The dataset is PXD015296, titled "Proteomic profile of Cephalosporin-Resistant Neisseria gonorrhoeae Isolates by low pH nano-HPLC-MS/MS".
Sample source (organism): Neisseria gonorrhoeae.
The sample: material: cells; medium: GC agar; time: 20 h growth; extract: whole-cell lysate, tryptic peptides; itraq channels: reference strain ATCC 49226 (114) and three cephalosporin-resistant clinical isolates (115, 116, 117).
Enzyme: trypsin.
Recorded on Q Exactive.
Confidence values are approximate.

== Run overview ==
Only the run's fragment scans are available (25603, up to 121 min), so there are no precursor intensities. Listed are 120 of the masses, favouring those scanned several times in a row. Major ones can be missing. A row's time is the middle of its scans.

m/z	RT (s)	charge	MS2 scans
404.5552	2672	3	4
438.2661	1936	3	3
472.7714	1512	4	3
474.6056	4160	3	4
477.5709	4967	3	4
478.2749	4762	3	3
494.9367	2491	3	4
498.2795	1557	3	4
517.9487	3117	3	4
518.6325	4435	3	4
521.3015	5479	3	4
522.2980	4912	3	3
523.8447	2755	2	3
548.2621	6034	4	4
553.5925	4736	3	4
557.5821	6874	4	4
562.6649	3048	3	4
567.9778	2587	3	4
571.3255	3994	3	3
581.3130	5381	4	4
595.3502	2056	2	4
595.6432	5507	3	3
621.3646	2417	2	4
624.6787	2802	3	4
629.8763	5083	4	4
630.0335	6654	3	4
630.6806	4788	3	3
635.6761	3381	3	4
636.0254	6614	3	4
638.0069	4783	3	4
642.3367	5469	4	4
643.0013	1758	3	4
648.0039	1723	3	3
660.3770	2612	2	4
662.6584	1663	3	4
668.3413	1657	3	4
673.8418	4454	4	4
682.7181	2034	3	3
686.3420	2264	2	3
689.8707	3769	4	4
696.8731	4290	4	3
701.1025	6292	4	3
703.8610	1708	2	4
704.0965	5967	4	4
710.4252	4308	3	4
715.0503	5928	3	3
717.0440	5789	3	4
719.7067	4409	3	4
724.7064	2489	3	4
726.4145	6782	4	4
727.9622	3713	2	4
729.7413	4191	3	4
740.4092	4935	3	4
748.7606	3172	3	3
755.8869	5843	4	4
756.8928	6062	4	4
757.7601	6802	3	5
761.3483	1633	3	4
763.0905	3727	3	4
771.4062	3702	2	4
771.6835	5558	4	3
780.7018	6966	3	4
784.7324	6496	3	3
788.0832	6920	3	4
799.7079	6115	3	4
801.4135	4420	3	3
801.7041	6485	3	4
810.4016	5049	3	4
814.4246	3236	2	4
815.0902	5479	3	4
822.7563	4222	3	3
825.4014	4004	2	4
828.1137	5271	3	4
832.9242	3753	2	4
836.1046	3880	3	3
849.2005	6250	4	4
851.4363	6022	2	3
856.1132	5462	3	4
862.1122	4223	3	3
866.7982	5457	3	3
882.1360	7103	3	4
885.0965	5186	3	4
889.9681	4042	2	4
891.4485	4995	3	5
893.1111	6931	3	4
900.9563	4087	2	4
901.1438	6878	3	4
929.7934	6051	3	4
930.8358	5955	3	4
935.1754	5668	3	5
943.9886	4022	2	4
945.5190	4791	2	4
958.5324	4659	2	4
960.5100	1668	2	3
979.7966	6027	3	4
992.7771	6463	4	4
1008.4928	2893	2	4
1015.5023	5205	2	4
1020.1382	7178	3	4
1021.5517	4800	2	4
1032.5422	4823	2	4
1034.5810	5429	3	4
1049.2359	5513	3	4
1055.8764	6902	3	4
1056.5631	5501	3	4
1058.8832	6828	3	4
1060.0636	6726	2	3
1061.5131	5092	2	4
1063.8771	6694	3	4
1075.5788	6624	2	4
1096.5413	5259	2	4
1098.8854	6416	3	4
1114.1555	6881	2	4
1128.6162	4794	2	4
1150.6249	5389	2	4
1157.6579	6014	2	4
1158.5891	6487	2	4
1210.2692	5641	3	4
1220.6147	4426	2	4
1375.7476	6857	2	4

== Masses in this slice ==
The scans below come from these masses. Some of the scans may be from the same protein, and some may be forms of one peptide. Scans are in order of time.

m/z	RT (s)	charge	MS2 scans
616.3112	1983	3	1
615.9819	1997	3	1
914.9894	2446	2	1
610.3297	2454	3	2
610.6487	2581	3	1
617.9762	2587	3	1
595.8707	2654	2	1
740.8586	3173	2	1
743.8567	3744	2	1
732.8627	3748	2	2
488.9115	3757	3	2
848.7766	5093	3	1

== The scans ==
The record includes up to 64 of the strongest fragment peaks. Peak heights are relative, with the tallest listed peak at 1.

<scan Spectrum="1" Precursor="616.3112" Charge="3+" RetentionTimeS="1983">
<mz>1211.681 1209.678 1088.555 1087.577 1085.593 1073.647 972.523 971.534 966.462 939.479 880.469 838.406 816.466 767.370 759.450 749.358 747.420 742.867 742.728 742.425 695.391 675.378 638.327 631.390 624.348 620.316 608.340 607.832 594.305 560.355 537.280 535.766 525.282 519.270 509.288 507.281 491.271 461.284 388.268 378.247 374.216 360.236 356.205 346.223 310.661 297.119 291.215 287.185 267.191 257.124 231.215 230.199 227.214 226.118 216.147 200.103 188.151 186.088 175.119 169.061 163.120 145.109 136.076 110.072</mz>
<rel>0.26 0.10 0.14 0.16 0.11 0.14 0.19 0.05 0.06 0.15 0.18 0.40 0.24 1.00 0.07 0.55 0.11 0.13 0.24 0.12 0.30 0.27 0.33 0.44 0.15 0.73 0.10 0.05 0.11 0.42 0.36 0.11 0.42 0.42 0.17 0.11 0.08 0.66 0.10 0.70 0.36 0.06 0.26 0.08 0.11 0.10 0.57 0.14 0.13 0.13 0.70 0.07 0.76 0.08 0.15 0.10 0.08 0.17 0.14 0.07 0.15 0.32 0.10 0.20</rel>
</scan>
Proposed sequence: (itraq4)-AASYTEAQGQAVM(ox)SK(itraq4) with an M+1 precursor
Probability: 95%
Peak identities: 136.08 immonium Y, 145.11 whole tag, 186.09 int QG, 188.15 a1+, 200.10 int AQ, 216.15 b1+, 257.12 int AQG, 287.19 b2+, 291.22 y1+, 346.22 a3+, 356.21 b3-H2O+, 360.24 y2-H2O+, 374.22 b3+, 378.25 y2+, 461.28 y3-CH4SO+, 509.29 a4+, 519.27 b4-H2O+, 525.28 y3+, 537.28 b4+, 560.36 y4-CH4SO+, 620.32 b5-H2O+, 624.35 y4+, 631.39 y5-CH4SO+, 638.33 b5+, 695.39 y5+, 749.36 b6-H2O+, 759.45 y6-CH4SO+, 767.37 b6+, 816.47 y7-CH4SO+, 838.41 b7+, 880.47 y7+, 966.46 b8+

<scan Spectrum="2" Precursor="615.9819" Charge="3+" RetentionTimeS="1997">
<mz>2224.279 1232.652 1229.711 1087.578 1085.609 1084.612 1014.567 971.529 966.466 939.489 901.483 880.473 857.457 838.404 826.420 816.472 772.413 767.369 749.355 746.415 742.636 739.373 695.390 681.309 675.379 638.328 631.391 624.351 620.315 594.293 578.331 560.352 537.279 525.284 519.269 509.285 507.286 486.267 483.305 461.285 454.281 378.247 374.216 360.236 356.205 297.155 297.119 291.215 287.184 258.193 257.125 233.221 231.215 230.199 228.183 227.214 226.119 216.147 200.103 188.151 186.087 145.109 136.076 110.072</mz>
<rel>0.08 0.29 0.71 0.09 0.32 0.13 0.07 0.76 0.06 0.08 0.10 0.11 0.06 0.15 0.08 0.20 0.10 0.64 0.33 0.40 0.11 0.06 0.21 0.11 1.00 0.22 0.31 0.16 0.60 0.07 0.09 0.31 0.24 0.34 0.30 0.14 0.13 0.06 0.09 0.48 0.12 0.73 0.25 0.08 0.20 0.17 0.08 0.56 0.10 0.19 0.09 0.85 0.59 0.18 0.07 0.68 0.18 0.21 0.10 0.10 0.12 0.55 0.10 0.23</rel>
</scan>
Proposed sequence: (itraq4)-AASYTEAQGQAVM(ox)SK(itraq4)
Probability: 99%
Peak identities: 136.08 immonium Y, 145.11 whole tag, 188.15 a1+, 216.15 b1+, 257.13 int AQG, 287.18 b2+, 291.22 y1+, 356.21 b3-H2O+, 360.24 y2-H2O+, 374.22 b3+, 378.25 y2+, 461.29 y3-CH4SO+, 509.29 a4+, 519.27 b4-H2O+, 525.28 y3+, 537.28 b4+, 560.35 y4-CH4SO+, 620.32 b5-H2O+, 624.35 y4+, 631.39 y5-CH4SO+, 638.33 b5+, 695.39 y5+, 739.37 a6+, 749.36 b6-H2O+, 767.37 b6+, 816.47 y7-CH4SO+, 838.40 b7+, 880.47 y7+, 966.47 b8+
Apparently also in the isolation window: (itraq4)-LPQAPAESK(itraq4), 2+, precursor 614.86. Ions: 483.31 b3+, 578.33 y4+, 675.38 y5+, 746.42 y6+, 971.53 y8+

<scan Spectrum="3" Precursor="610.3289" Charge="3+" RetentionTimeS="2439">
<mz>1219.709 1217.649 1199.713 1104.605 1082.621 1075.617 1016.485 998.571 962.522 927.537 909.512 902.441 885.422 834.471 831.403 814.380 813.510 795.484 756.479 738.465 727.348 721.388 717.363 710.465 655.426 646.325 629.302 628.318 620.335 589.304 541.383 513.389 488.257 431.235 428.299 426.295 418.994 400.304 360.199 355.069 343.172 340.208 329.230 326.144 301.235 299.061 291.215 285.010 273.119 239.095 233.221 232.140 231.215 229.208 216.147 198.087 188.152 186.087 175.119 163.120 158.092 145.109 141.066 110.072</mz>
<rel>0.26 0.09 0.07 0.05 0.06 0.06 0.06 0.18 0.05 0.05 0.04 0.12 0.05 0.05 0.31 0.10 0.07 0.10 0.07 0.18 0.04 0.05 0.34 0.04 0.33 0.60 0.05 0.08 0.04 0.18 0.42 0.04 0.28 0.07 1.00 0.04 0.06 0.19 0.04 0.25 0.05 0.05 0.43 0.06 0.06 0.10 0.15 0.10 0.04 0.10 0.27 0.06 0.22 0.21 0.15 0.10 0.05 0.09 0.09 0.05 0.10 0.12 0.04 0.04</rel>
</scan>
Proposed sequence: (itraq4)-ALVINTGNANAGTGAQGR
Probability: 99%
Peak identities: 145.11 whole tag, 158.09 y1-NH3+, 175.12 y1+, 186.09 int NA, 188.15 a1+, 216.15 b1+, 232.14 y2+, 273.12 int NTG, 301.24 a2+, 329.23 b2+, 343.17 y3-NH3+, 360.20 y3+, 400.30 a3+, 428.30 b3+, 431.24 y4+, 488.26 y5+, 513.39 a4+, 541.38 b4+, 589.30 y6+, 628.32 y7-H2O+, 629.30 y7-NH3+, 646.33 y7+, 655.43 b5+, 717.36 y8+, 738.47 b6-H2O+, 756.48 b6+, 795.48 b7-H2O+, 814.38 y9-NH3+, 831.40 y9+, 885.42 y10-NH3+, 902.44 y10+, 927.54 b8+, 998.57 b9+, 1016.49 y11+

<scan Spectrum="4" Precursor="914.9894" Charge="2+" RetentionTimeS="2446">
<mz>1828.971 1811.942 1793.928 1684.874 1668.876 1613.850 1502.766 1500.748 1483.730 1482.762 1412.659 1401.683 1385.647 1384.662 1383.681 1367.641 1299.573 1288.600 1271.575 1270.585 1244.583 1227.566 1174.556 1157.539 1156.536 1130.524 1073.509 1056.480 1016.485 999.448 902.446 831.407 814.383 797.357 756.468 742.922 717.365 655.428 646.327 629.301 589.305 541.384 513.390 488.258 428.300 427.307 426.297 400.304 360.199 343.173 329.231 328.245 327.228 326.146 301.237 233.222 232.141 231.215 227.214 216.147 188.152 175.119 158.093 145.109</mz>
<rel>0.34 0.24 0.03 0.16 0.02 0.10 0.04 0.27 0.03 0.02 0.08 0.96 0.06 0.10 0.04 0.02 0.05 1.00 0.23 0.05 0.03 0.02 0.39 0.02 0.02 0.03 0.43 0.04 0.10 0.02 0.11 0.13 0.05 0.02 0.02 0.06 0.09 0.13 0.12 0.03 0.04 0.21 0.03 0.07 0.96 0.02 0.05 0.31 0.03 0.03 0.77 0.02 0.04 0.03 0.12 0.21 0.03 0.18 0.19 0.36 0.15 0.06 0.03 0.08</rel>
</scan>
The same neutral mass as scan 3, at another charge and at about the same time. The peaks in common include that scan's y3+, y5+, y6+, y7+, y8+, y9+, y10+ and y11+.
Proposed sequence: (itraq4)-ALVINTGNANAGTGAQGR
Probability: 99%
Peak identities: 145.11 whole tag, 158.09 y1-NH3+, 175.12 y1+, 188.15 a1+, 216.15 b1+, 232.14 y2+, 301.24 a2+, 329.23 b2+, 343.17 y3-NH3+, 360.20 y3+, 400.30 a3+, 428.30 b3+, 488.26 y5+, 513.39 a4+, 541.38 b4+, 589.31 y6+, 629.30 y7-NH3+, 646.33 y7+, 655.43 b5+, 717.37 y8+, 756.47 b6+, 814.38 y9-NH3+, 831.41 y9+, 902.45 y10+, 1016.49 y11+, 1056.48 y12-NH3+, 1073.51 y12+, 1156.54 y13-H2O+, 1157.54 y13-NH3+, 1174.56 y13+, 1270.59 y14-H2O+, 1271.58 y14-NH3+, 1288.60 y14+, 1383.68 y15-H2O+, 1384.66 y15-NH3+, 1401.68 y15+, 1483.73 y16-NH3+, 1500.75 y16+, 1613.85 y17+, 1828.97 prec+

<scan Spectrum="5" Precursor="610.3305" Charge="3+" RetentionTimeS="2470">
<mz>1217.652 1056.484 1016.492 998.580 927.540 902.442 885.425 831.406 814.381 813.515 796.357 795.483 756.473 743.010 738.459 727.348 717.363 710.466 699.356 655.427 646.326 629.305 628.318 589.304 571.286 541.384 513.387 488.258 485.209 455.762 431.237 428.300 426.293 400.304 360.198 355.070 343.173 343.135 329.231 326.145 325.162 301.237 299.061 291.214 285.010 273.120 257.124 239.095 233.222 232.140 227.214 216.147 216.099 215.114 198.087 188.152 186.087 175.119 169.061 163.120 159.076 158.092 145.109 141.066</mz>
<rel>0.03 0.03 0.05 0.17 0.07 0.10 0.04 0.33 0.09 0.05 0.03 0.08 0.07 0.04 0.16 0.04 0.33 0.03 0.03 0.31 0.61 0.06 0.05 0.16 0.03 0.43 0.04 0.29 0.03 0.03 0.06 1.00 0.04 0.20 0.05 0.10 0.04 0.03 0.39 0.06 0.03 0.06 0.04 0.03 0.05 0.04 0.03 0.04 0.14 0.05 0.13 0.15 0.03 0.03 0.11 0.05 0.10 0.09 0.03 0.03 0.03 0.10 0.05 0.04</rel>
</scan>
Same precursor as scan 3. Recurring here: scan 3's y4+, y5+, y6+, y7+, y8+, y9+, y10+ and y11+.
Proposed sequence: (itraq4)-ALVINTGNANAGTGAQGR
Probability: 99%
Peak identities: 141.07 int TG-H2O, 145.11 whole tag, 158.09 y1-NH3+, 159.08 int TG, 175.12 y1+, 186.09 int NA, 188.15 a1+, 198.09 int NT-H2O, 215.11 y2-NH3+, 216.10 int NT, 216.15 b1+, 232.14 y2+, 257.12 int ANA, 273.12 int NTG, 301.24 a2+, 329.23 b2+, 343.17 y3-NH3+, 360.20 y3+, 400.30 a3+, 428.30 b3+, 431.24 y4+, 488.26 y5+, 513.39 a4+, 541.38 b4+, 589.30 y6+, 628.32 y7-H2O+, 629.31 y7-NH3+, 646.33 y7+, 655.43 b5+, 699.36 y8-H2O+, 717.36 y8+, 738.46 b6-H2O+, 756.47 b6+, 795.48 b7-H2O+, 814.38 y9-NH3+, 831.41 y9+, 885.43 y10-NH3+, 902.44 y10+, 927.54 b8+, 998.58 b9+, 1016.49 y11+, 1056.48 y12-NH3+

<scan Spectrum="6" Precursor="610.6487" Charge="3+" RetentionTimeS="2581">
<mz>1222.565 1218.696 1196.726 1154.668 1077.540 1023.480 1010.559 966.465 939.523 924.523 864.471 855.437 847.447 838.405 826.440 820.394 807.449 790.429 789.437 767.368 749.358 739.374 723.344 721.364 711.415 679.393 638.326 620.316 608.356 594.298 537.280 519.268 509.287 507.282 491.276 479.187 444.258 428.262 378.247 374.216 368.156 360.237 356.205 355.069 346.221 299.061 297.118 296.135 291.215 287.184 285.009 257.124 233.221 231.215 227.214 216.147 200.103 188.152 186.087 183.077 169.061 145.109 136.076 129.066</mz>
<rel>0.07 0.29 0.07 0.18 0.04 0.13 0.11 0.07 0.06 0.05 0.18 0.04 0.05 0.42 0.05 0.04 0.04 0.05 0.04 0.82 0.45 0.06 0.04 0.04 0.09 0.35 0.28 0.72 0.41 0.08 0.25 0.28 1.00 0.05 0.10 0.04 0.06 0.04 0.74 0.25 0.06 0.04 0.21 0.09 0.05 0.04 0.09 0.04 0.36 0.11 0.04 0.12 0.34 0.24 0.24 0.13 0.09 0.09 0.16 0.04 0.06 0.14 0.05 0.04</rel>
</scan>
Against scan 2, this peptide measures about 16.00 Da lighter. The peaks in common include that scan's b3+, b4+, b5+, b6+, b7+, b8+, y1+ and y2+. Shifted by that mass: scan 2's y3+ to 509.29, y4+ to 608.36, y5+ to 679.39, y7+ to 864.47.
Proposed sequence: (itraq4)-AASYTEAQGQAVMSK(itraq4)
Probability: 99%
Peak identities: 136.08 immonium Y, 145.11 whole tag, 186.09 int QG, 188.15 a1+, 200.10 int AQ, 216.15 b1+, 257.12 int AQG, 287.18 b2+, 291.22 y1+, 346.22 a3+, 356.21 b3-H2O+, 360.24 y2-H2O+, 374.22 b3+, 378.25 y2+, 491.28 y3-H2O+, 509.29 y3+, 519.27 b4-H2O+, 537.28 b4+, 608.36 y4+, 620.32 b5-H2O+, 638.33 b5+, 679.39 y5+, 739.37 a6+, 749.36 b6-H2O+, 767.37 b6+, 789.44 y6-H2O+, 790.43 y6-NH3+, 807.45 y6+, 820.39 b7-H2O+, 838.41 b7+, 847.45 y7-NH3+, 864.47 y7+, 966.47 b8+, 1023.48 b9+

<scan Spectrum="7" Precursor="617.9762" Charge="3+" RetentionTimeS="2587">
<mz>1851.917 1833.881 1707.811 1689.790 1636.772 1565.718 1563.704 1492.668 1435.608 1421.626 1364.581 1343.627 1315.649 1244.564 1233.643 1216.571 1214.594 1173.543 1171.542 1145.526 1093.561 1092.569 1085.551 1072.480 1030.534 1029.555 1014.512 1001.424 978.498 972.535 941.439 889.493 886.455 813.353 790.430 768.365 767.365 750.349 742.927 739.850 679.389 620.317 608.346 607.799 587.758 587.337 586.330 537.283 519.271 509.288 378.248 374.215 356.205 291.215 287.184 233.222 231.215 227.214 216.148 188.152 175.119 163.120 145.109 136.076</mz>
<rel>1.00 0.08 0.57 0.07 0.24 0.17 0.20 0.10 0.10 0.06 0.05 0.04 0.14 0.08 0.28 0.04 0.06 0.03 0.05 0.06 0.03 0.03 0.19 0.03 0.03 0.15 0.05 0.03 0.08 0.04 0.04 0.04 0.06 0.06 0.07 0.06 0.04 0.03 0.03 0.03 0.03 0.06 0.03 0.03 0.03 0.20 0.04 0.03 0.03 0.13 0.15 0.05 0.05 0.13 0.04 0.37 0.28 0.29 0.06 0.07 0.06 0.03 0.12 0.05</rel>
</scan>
Proposed sequence: unknown

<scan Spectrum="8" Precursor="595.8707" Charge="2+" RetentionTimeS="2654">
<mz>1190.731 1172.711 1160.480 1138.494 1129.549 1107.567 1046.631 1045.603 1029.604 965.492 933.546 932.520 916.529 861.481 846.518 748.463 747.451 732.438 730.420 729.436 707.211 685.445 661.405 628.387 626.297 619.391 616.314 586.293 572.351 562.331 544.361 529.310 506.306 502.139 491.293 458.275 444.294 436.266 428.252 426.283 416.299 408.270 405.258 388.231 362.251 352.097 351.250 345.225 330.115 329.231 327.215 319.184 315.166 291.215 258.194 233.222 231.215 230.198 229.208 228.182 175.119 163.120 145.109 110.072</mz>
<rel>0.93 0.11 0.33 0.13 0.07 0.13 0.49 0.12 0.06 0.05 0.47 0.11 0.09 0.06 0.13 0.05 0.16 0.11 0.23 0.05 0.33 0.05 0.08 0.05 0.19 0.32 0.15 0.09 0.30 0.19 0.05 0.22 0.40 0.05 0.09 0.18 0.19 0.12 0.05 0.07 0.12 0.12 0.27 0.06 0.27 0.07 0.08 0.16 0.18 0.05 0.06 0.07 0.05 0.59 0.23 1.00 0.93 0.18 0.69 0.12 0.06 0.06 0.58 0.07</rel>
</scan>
Proposed sequence: (itraq4)-LSVQLTNK(itraq4)
Probability: 99%
Peak identities: 145.11 whole tag, 230.20 a1+, 258.19 b1+, 291.22 y1+, 315.17 int SVQ, 327.22 b2-H2O+, 345.23 b2+, 388.23 y2-NH3+, 405.26 y2+, 416.30 a3+, 426.28 b3-H2O+, 428.25 int SVQL, 444.29 b3+, 458.28 y7-H2O++, 506.31 y3+, 544.36 a4+, 572.35 b4+, 619.39 y4+, 729.44 y5-H2O+, 730.42 y5-NH3+, 747.45 y5+, 846.52 y6+, 916.53 y7-NH3+, 933.55 y7+, 1190.73 prec+
Apparently also in the isolation window: (itraq4)-LAEAVAEAK(itraq4), 2+, precursor 595.35. Ions: 329.23 b2+, 362.25 y2+, 491.29 y3+, 529.31 b4+, 562.33 y4+, 661.41 y5+, 732.44 y6+, 861.48 y7+, 932.52 y8+

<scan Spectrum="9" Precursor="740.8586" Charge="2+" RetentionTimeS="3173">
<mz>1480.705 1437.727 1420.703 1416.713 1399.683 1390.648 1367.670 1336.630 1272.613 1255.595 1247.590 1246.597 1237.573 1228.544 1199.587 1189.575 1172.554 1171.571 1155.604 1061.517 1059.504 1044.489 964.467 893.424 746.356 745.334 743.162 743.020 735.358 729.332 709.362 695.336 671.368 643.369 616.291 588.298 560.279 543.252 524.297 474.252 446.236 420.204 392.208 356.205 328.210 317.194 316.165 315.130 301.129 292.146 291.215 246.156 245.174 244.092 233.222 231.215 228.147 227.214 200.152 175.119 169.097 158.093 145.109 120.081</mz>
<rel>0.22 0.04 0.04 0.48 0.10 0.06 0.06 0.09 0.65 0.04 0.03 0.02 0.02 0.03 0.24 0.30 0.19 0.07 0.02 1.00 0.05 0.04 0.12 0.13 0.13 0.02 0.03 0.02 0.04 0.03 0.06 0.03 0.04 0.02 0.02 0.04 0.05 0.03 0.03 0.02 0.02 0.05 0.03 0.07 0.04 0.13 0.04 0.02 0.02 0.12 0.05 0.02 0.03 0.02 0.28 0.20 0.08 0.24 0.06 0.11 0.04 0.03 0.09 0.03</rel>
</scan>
Proposed sequence: (itraq4)-M(ox)QPAFWNEAAR
Probability: 99%
Peak identities: 120.08 immonium F, 145.11 whole tag, 158.09 y1-NH3+, 169.10 int PA, 175.12 y1+, 228.15 y2-H2O+, 244.09 int NE, 246.16 y2+, 292.15 b1+, 301.13 int WN, 315.13 int NEA, 316.17 int PAF, 317.19 y3+, 356.21 b2-CH4SO+, 392.21 a2+, 420.20 b2+, 446.24 y4+, 524.30 b4-CH4SO+, 543.25 y5-NH3+, 560.28 y5+, 588.30 b4+, 616.29 int PAFWN, 671.37 b5-CH4SO+, 729.33 y6-NH3+, 735.36 b5+, 745.33 int PAFWNE, 746.36 y6+, 893.42 y7+, 964.47 y8+, 1044.49 y9-NH3+, 1061.52 y9+, 1171.57 y10-H2O+, 1172.55 y10-NH3+, 1189.58 y10+, 1480.71 prec+

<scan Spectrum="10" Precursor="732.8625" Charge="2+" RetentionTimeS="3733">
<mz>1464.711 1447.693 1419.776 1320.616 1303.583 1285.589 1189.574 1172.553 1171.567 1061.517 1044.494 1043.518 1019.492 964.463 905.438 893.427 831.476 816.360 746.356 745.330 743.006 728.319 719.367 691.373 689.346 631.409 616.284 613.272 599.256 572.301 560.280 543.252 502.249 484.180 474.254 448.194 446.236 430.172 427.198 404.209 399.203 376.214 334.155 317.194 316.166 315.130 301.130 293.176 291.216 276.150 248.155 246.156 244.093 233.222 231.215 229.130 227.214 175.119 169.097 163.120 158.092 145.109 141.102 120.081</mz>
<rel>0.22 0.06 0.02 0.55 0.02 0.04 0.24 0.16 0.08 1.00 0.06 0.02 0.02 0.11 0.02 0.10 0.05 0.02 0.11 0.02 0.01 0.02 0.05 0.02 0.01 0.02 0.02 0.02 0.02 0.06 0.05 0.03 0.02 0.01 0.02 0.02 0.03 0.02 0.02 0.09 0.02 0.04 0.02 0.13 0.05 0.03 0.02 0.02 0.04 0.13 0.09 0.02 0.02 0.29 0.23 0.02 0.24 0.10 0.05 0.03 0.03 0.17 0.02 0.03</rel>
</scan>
Relative to scan 9, this peptide measures about 15.99 Da lighter. Shared peaks include that scan's y3+, y4+, y5+, y6+, y7+, y8+, y9+ and y10+. Shifted by that mass: scan 9's b1+ to 276.15, b2+ to 404.21, b4+ to 572.30, b5+ to 719.37.
Proposed sequence: (itraq4)-MQPAFWNEAAR
Probability: 99%
Peak identities: 120.08 immonium F, 141.10 int PA-CO, 145.11 whole tag, 158.09 y1-NH3+, 169.10 int PA, 175.12 y1+, 229.13 y2-NH3+, 244.09 int NE, 246.16 y2+, 248.16 a1+, 276.15 b1+, 301.13 int WN, 315.13 int NEA, 316.17 int PAF, 317.19 y3+, 334.16 int FW, 376.21 a2+, 404.21 b2+, 430.17 int WNE, 446.24 y4+, 502.25 int PAFW, 543.25 y5-NH3+, 560.28 y5+, 572.30 b4+, 616.28 int PAFWN, 691.37 a5+, 719.37 b5+, 745.33 int PAFWNE, 746.36 y6+, 893.43 y7+, 905.44 b6+, 964.46 y8+, 1019.49 b7+, 1044.49 y9-NH3+, 1061.52 y9+, 1171.57 y10-H2O+, 1172.55 y10-NH3+, 1189.57 y10+, 1464.71 prec+

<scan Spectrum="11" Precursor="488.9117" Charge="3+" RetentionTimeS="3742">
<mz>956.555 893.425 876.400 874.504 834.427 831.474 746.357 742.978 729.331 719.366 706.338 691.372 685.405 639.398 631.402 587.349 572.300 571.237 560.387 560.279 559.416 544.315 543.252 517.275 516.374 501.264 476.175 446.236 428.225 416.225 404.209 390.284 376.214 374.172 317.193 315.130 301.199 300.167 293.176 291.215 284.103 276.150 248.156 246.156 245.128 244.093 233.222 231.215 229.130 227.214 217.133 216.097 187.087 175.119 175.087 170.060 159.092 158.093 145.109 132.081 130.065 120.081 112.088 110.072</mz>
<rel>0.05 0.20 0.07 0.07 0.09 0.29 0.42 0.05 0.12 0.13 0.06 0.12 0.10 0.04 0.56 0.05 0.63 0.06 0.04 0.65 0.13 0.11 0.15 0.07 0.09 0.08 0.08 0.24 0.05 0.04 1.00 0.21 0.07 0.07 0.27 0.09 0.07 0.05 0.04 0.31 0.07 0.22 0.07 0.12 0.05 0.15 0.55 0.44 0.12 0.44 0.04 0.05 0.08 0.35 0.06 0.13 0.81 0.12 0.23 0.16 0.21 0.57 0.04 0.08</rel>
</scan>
The same neutral mass as scan 10, in a different charge state and at about the same time. The peaks in common include scan 10's b5+, y1+, y2+, y3+, y4+, y5+, y6+ and y7+.
Proposed sequence: (itraq4)-MQPAFWNEAAR
Probability: 99%
Peak identities: 112.09 immonium R-NH3, 120.08 immonium F, 145.11 whole tag, 158.09 y1-NH3+, 159.09 immonium W, 175.12 y1+, 216.10 int NE-CO, 229.13 y2-NH3+, 244.09 int NE, 246.16 y2+, 248.16 a1+, 276.15 b1+, 300.17 y3-NH3+, 315.13 int NEA, 317.19 y3+, 376.21 a2+, 404.21 b2+, 428.23 y4-H2O+, 446.24 y4+, 501.26 b3+, 543.25 y5-NH3+, 560.28 y5+, 572.30 b4+, 691.37 a5+, 719.37 b5+, 729.33 y6-NH3+, 746.36 y6+, 876.40 y7-NH3+, 893.43 y7+

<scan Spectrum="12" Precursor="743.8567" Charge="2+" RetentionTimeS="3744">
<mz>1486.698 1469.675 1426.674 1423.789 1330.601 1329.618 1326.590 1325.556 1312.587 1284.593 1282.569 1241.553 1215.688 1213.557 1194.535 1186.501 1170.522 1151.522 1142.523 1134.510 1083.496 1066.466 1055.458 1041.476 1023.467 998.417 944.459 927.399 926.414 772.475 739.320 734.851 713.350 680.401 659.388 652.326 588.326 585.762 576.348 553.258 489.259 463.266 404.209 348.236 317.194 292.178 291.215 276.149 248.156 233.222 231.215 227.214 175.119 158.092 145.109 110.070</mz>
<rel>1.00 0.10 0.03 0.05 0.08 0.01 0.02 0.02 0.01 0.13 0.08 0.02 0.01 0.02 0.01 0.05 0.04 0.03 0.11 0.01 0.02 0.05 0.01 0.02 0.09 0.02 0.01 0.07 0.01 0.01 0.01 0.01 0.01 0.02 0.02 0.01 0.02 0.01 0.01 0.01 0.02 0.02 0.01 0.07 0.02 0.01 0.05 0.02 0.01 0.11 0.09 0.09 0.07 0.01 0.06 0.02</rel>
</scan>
Proposed sequence: (itraq4)-MQPAFWNEAAR and a sodium ion in place of a proton (+21.982 Da), position not fixed by the fragments
Probability: 40%
Peak identities: 145.11 whole tag, 158.09 y1-NH3+, 175.12 y1+, 248.16 a1+, 276.15 b1+, 317.19 y3+, 404.21 b2+, 734.85 prec-H2O++, 1066.47 y9-NH3+, 1083.50 y9+, 1142.52 a8+, 1170.52 b8+, 1194.54 y10-NH3+, 1213.56 a9+, 1241.55 b9+, 1284.59 a10+, 1312.59 b10+, 1486.70 prec+

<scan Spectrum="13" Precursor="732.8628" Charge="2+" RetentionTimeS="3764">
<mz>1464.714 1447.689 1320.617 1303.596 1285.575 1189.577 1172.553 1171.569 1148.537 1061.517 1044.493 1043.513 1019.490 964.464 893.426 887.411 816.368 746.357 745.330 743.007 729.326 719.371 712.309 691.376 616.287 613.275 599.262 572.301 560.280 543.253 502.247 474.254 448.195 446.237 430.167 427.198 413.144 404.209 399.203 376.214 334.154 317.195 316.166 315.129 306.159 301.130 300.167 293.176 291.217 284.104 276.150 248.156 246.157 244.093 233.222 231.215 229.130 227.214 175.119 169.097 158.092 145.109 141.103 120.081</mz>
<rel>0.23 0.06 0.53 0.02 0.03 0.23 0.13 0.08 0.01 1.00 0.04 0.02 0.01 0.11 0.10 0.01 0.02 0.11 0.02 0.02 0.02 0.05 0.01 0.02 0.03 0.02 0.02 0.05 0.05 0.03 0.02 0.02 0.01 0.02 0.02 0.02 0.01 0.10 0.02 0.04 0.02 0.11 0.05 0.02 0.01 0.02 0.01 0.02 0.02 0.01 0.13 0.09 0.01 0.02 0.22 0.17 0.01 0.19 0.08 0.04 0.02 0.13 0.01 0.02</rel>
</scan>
Same precursor as scan 10. The peaks in common include scan 10's y3+, y4+, y5+, y6+, y7+, y8+, y9+ and y10+.
Proposed sequence: (itraq4)-MQPAFWNEAAR
Probability: 99%
Peak identities: 120.08 immonium F, 141.10 int PA-CO, 145.11 whole tag, 158.09 y1-NH3+, 169.10 int PA, 175.12 y1+, 229.13 y2-NH3+, 244.09 int NE, 246.16 y2+, 248.16 a1+, 276.15 b1+, 300.17 y3-NH3+, 301.13 int WN, 306.16 int FW-CO, 315.13 int NEA, 316.17 int PAF, 317.20 y3+, 334.15 int FW, 376.21 a2+, 404.21 b2+, 446.24 y4+, 502.25 int PAFW, 543.25 y5-NH3+, 560.28 y5+, 572.30 b4+, 616.29 int PAFWN, 691.38 a5+, 719.37 b5+, 729.33 y6-NH3+, 745.33 int PAFWNE, 746.36 y6+, 893.43 y7+, 964.46 y8+, 1019.49 b7+, 1043.51 y9-H2O+, 1044.49 y9-NH3+, 1061.52 y9+, 1148.54 b8+, 1171.57 y10-H2O+, 1172.55 y10-NH3+, 1189.58 y10+, 1464.71 prec+

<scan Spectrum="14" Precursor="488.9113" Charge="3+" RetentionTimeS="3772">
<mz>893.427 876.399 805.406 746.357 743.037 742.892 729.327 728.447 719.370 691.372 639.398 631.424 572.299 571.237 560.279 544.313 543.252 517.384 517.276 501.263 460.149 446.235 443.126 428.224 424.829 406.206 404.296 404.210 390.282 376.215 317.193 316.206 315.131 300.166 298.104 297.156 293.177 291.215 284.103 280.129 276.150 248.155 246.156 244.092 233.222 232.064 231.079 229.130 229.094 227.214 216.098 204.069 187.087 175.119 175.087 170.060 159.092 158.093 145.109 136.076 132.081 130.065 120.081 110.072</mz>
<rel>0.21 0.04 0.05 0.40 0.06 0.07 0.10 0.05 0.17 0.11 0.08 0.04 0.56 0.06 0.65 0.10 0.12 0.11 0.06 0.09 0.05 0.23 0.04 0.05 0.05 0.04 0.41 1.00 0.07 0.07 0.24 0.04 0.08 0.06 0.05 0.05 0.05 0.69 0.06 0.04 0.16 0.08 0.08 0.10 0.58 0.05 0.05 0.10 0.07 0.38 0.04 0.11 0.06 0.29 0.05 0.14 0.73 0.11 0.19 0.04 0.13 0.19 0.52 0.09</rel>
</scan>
The same neutral mass as scan 13, at another charge and at about the same time. Recurring here: scan 13's b5+, y1+, y2+, y3+, y4+, y5+, y6+ and y7+.
Proposed sequence: (itraq4)-MQPAFWNEAAR
Probability: 99%
Peak identities: 120.08 immonium F, 145.11 whole tag, 158.09 y1-NH3+, 159.09 immonium W, 175.12 y1+, 216.10 int NE-CO, 229.13 y2-NH3+, 244.09 int NE, 246.16 y2+, 248.16 a1+, 276.15 b1+, 297.16 int QPA, 300.17 y3-NH3+, 315.13 int NEA, 317.19 y3+, 376.22 a2+, 404.21 b2+, 428.22 y4-H2O+, 446.24 y4+, 501.26 b3+, 543.25 y5-NH3+, 560.28 y5+, 572.30 b4+, 691.37 a5+, 719.37 b5+, 729.33 y6-NH3+, 746.36 y6+, 876.40 y7-NH3+, 893.43 y7+

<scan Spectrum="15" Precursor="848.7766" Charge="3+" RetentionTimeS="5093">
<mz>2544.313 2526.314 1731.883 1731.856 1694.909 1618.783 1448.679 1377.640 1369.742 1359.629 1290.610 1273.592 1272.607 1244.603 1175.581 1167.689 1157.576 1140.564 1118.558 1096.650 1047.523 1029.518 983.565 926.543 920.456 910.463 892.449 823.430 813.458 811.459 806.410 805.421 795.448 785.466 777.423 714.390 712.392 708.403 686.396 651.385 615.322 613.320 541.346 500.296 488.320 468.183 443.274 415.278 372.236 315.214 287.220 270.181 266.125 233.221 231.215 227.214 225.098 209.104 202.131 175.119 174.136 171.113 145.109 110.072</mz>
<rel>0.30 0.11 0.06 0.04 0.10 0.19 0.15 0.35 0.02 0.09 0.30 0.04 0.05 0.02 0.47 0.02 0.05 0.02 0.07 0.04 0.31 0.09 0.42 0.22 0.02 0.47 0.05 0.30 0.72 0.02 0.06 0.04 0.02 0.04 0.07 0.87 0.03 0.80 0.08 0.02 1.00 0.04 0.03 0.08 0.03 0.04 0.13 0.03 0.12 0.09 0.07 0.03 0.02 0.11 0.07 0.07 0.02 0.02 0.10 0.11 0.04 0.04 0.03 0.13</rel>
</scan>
Proposed sequence: no peptide assigned

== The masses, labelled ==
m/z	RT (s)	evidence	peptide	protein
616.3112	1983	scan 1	(itraq4)-AASYTEAQGQAVM(ox)SK(itraq4) with an M+1 precursor	argJ
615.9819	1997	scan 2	(itraq4)-AASYTEAQGQAVM(ox)SK(itraq4)	argJ
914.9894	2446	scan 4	(itraq4)-ALVINTGNANAGTGAQGR	argJ
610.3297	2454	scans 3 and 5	(itraq4)-ALVINTGNANAGTGAQGR	argJ
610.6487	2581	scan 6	(itraq4)-AASYTEAQGQAVMSK(itraq4)	argJ
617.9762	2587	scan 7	unassigned	-
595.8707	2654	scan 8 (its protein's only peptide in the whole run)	(itraq4)-LSVQLTNK(itraq4)	hemA (rests on one peptide)
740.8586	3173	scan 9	(itraq4)-M(ox)QPAFWNEAAR	argJ
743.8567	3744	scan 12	(itraq4)-MQPAFWNEAAR, carrying a sodium ion in place of a proton (+21.982 Da) at an undetermined site (only a guess)	argJ, if the peptide is right
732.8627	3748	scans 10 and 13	(itraq4)-MQPAFWNEAAR	argJ
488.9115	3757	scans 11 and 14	(itraq4)-MQPAFWNEAAR	argJ
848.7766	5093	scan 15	unassigned	-

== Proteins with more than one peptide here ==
- Scans 1, 2, 3, 4, 5, 6, 9, 10, 11, 13 and 14: 3 peptides of Arginine biosynthesis bifunctional protein ArgJ (argJ, P38434). These scans cover residues 76-93, 138-148 and 356-370 of its 406 residues. Scan 12 may belong here too.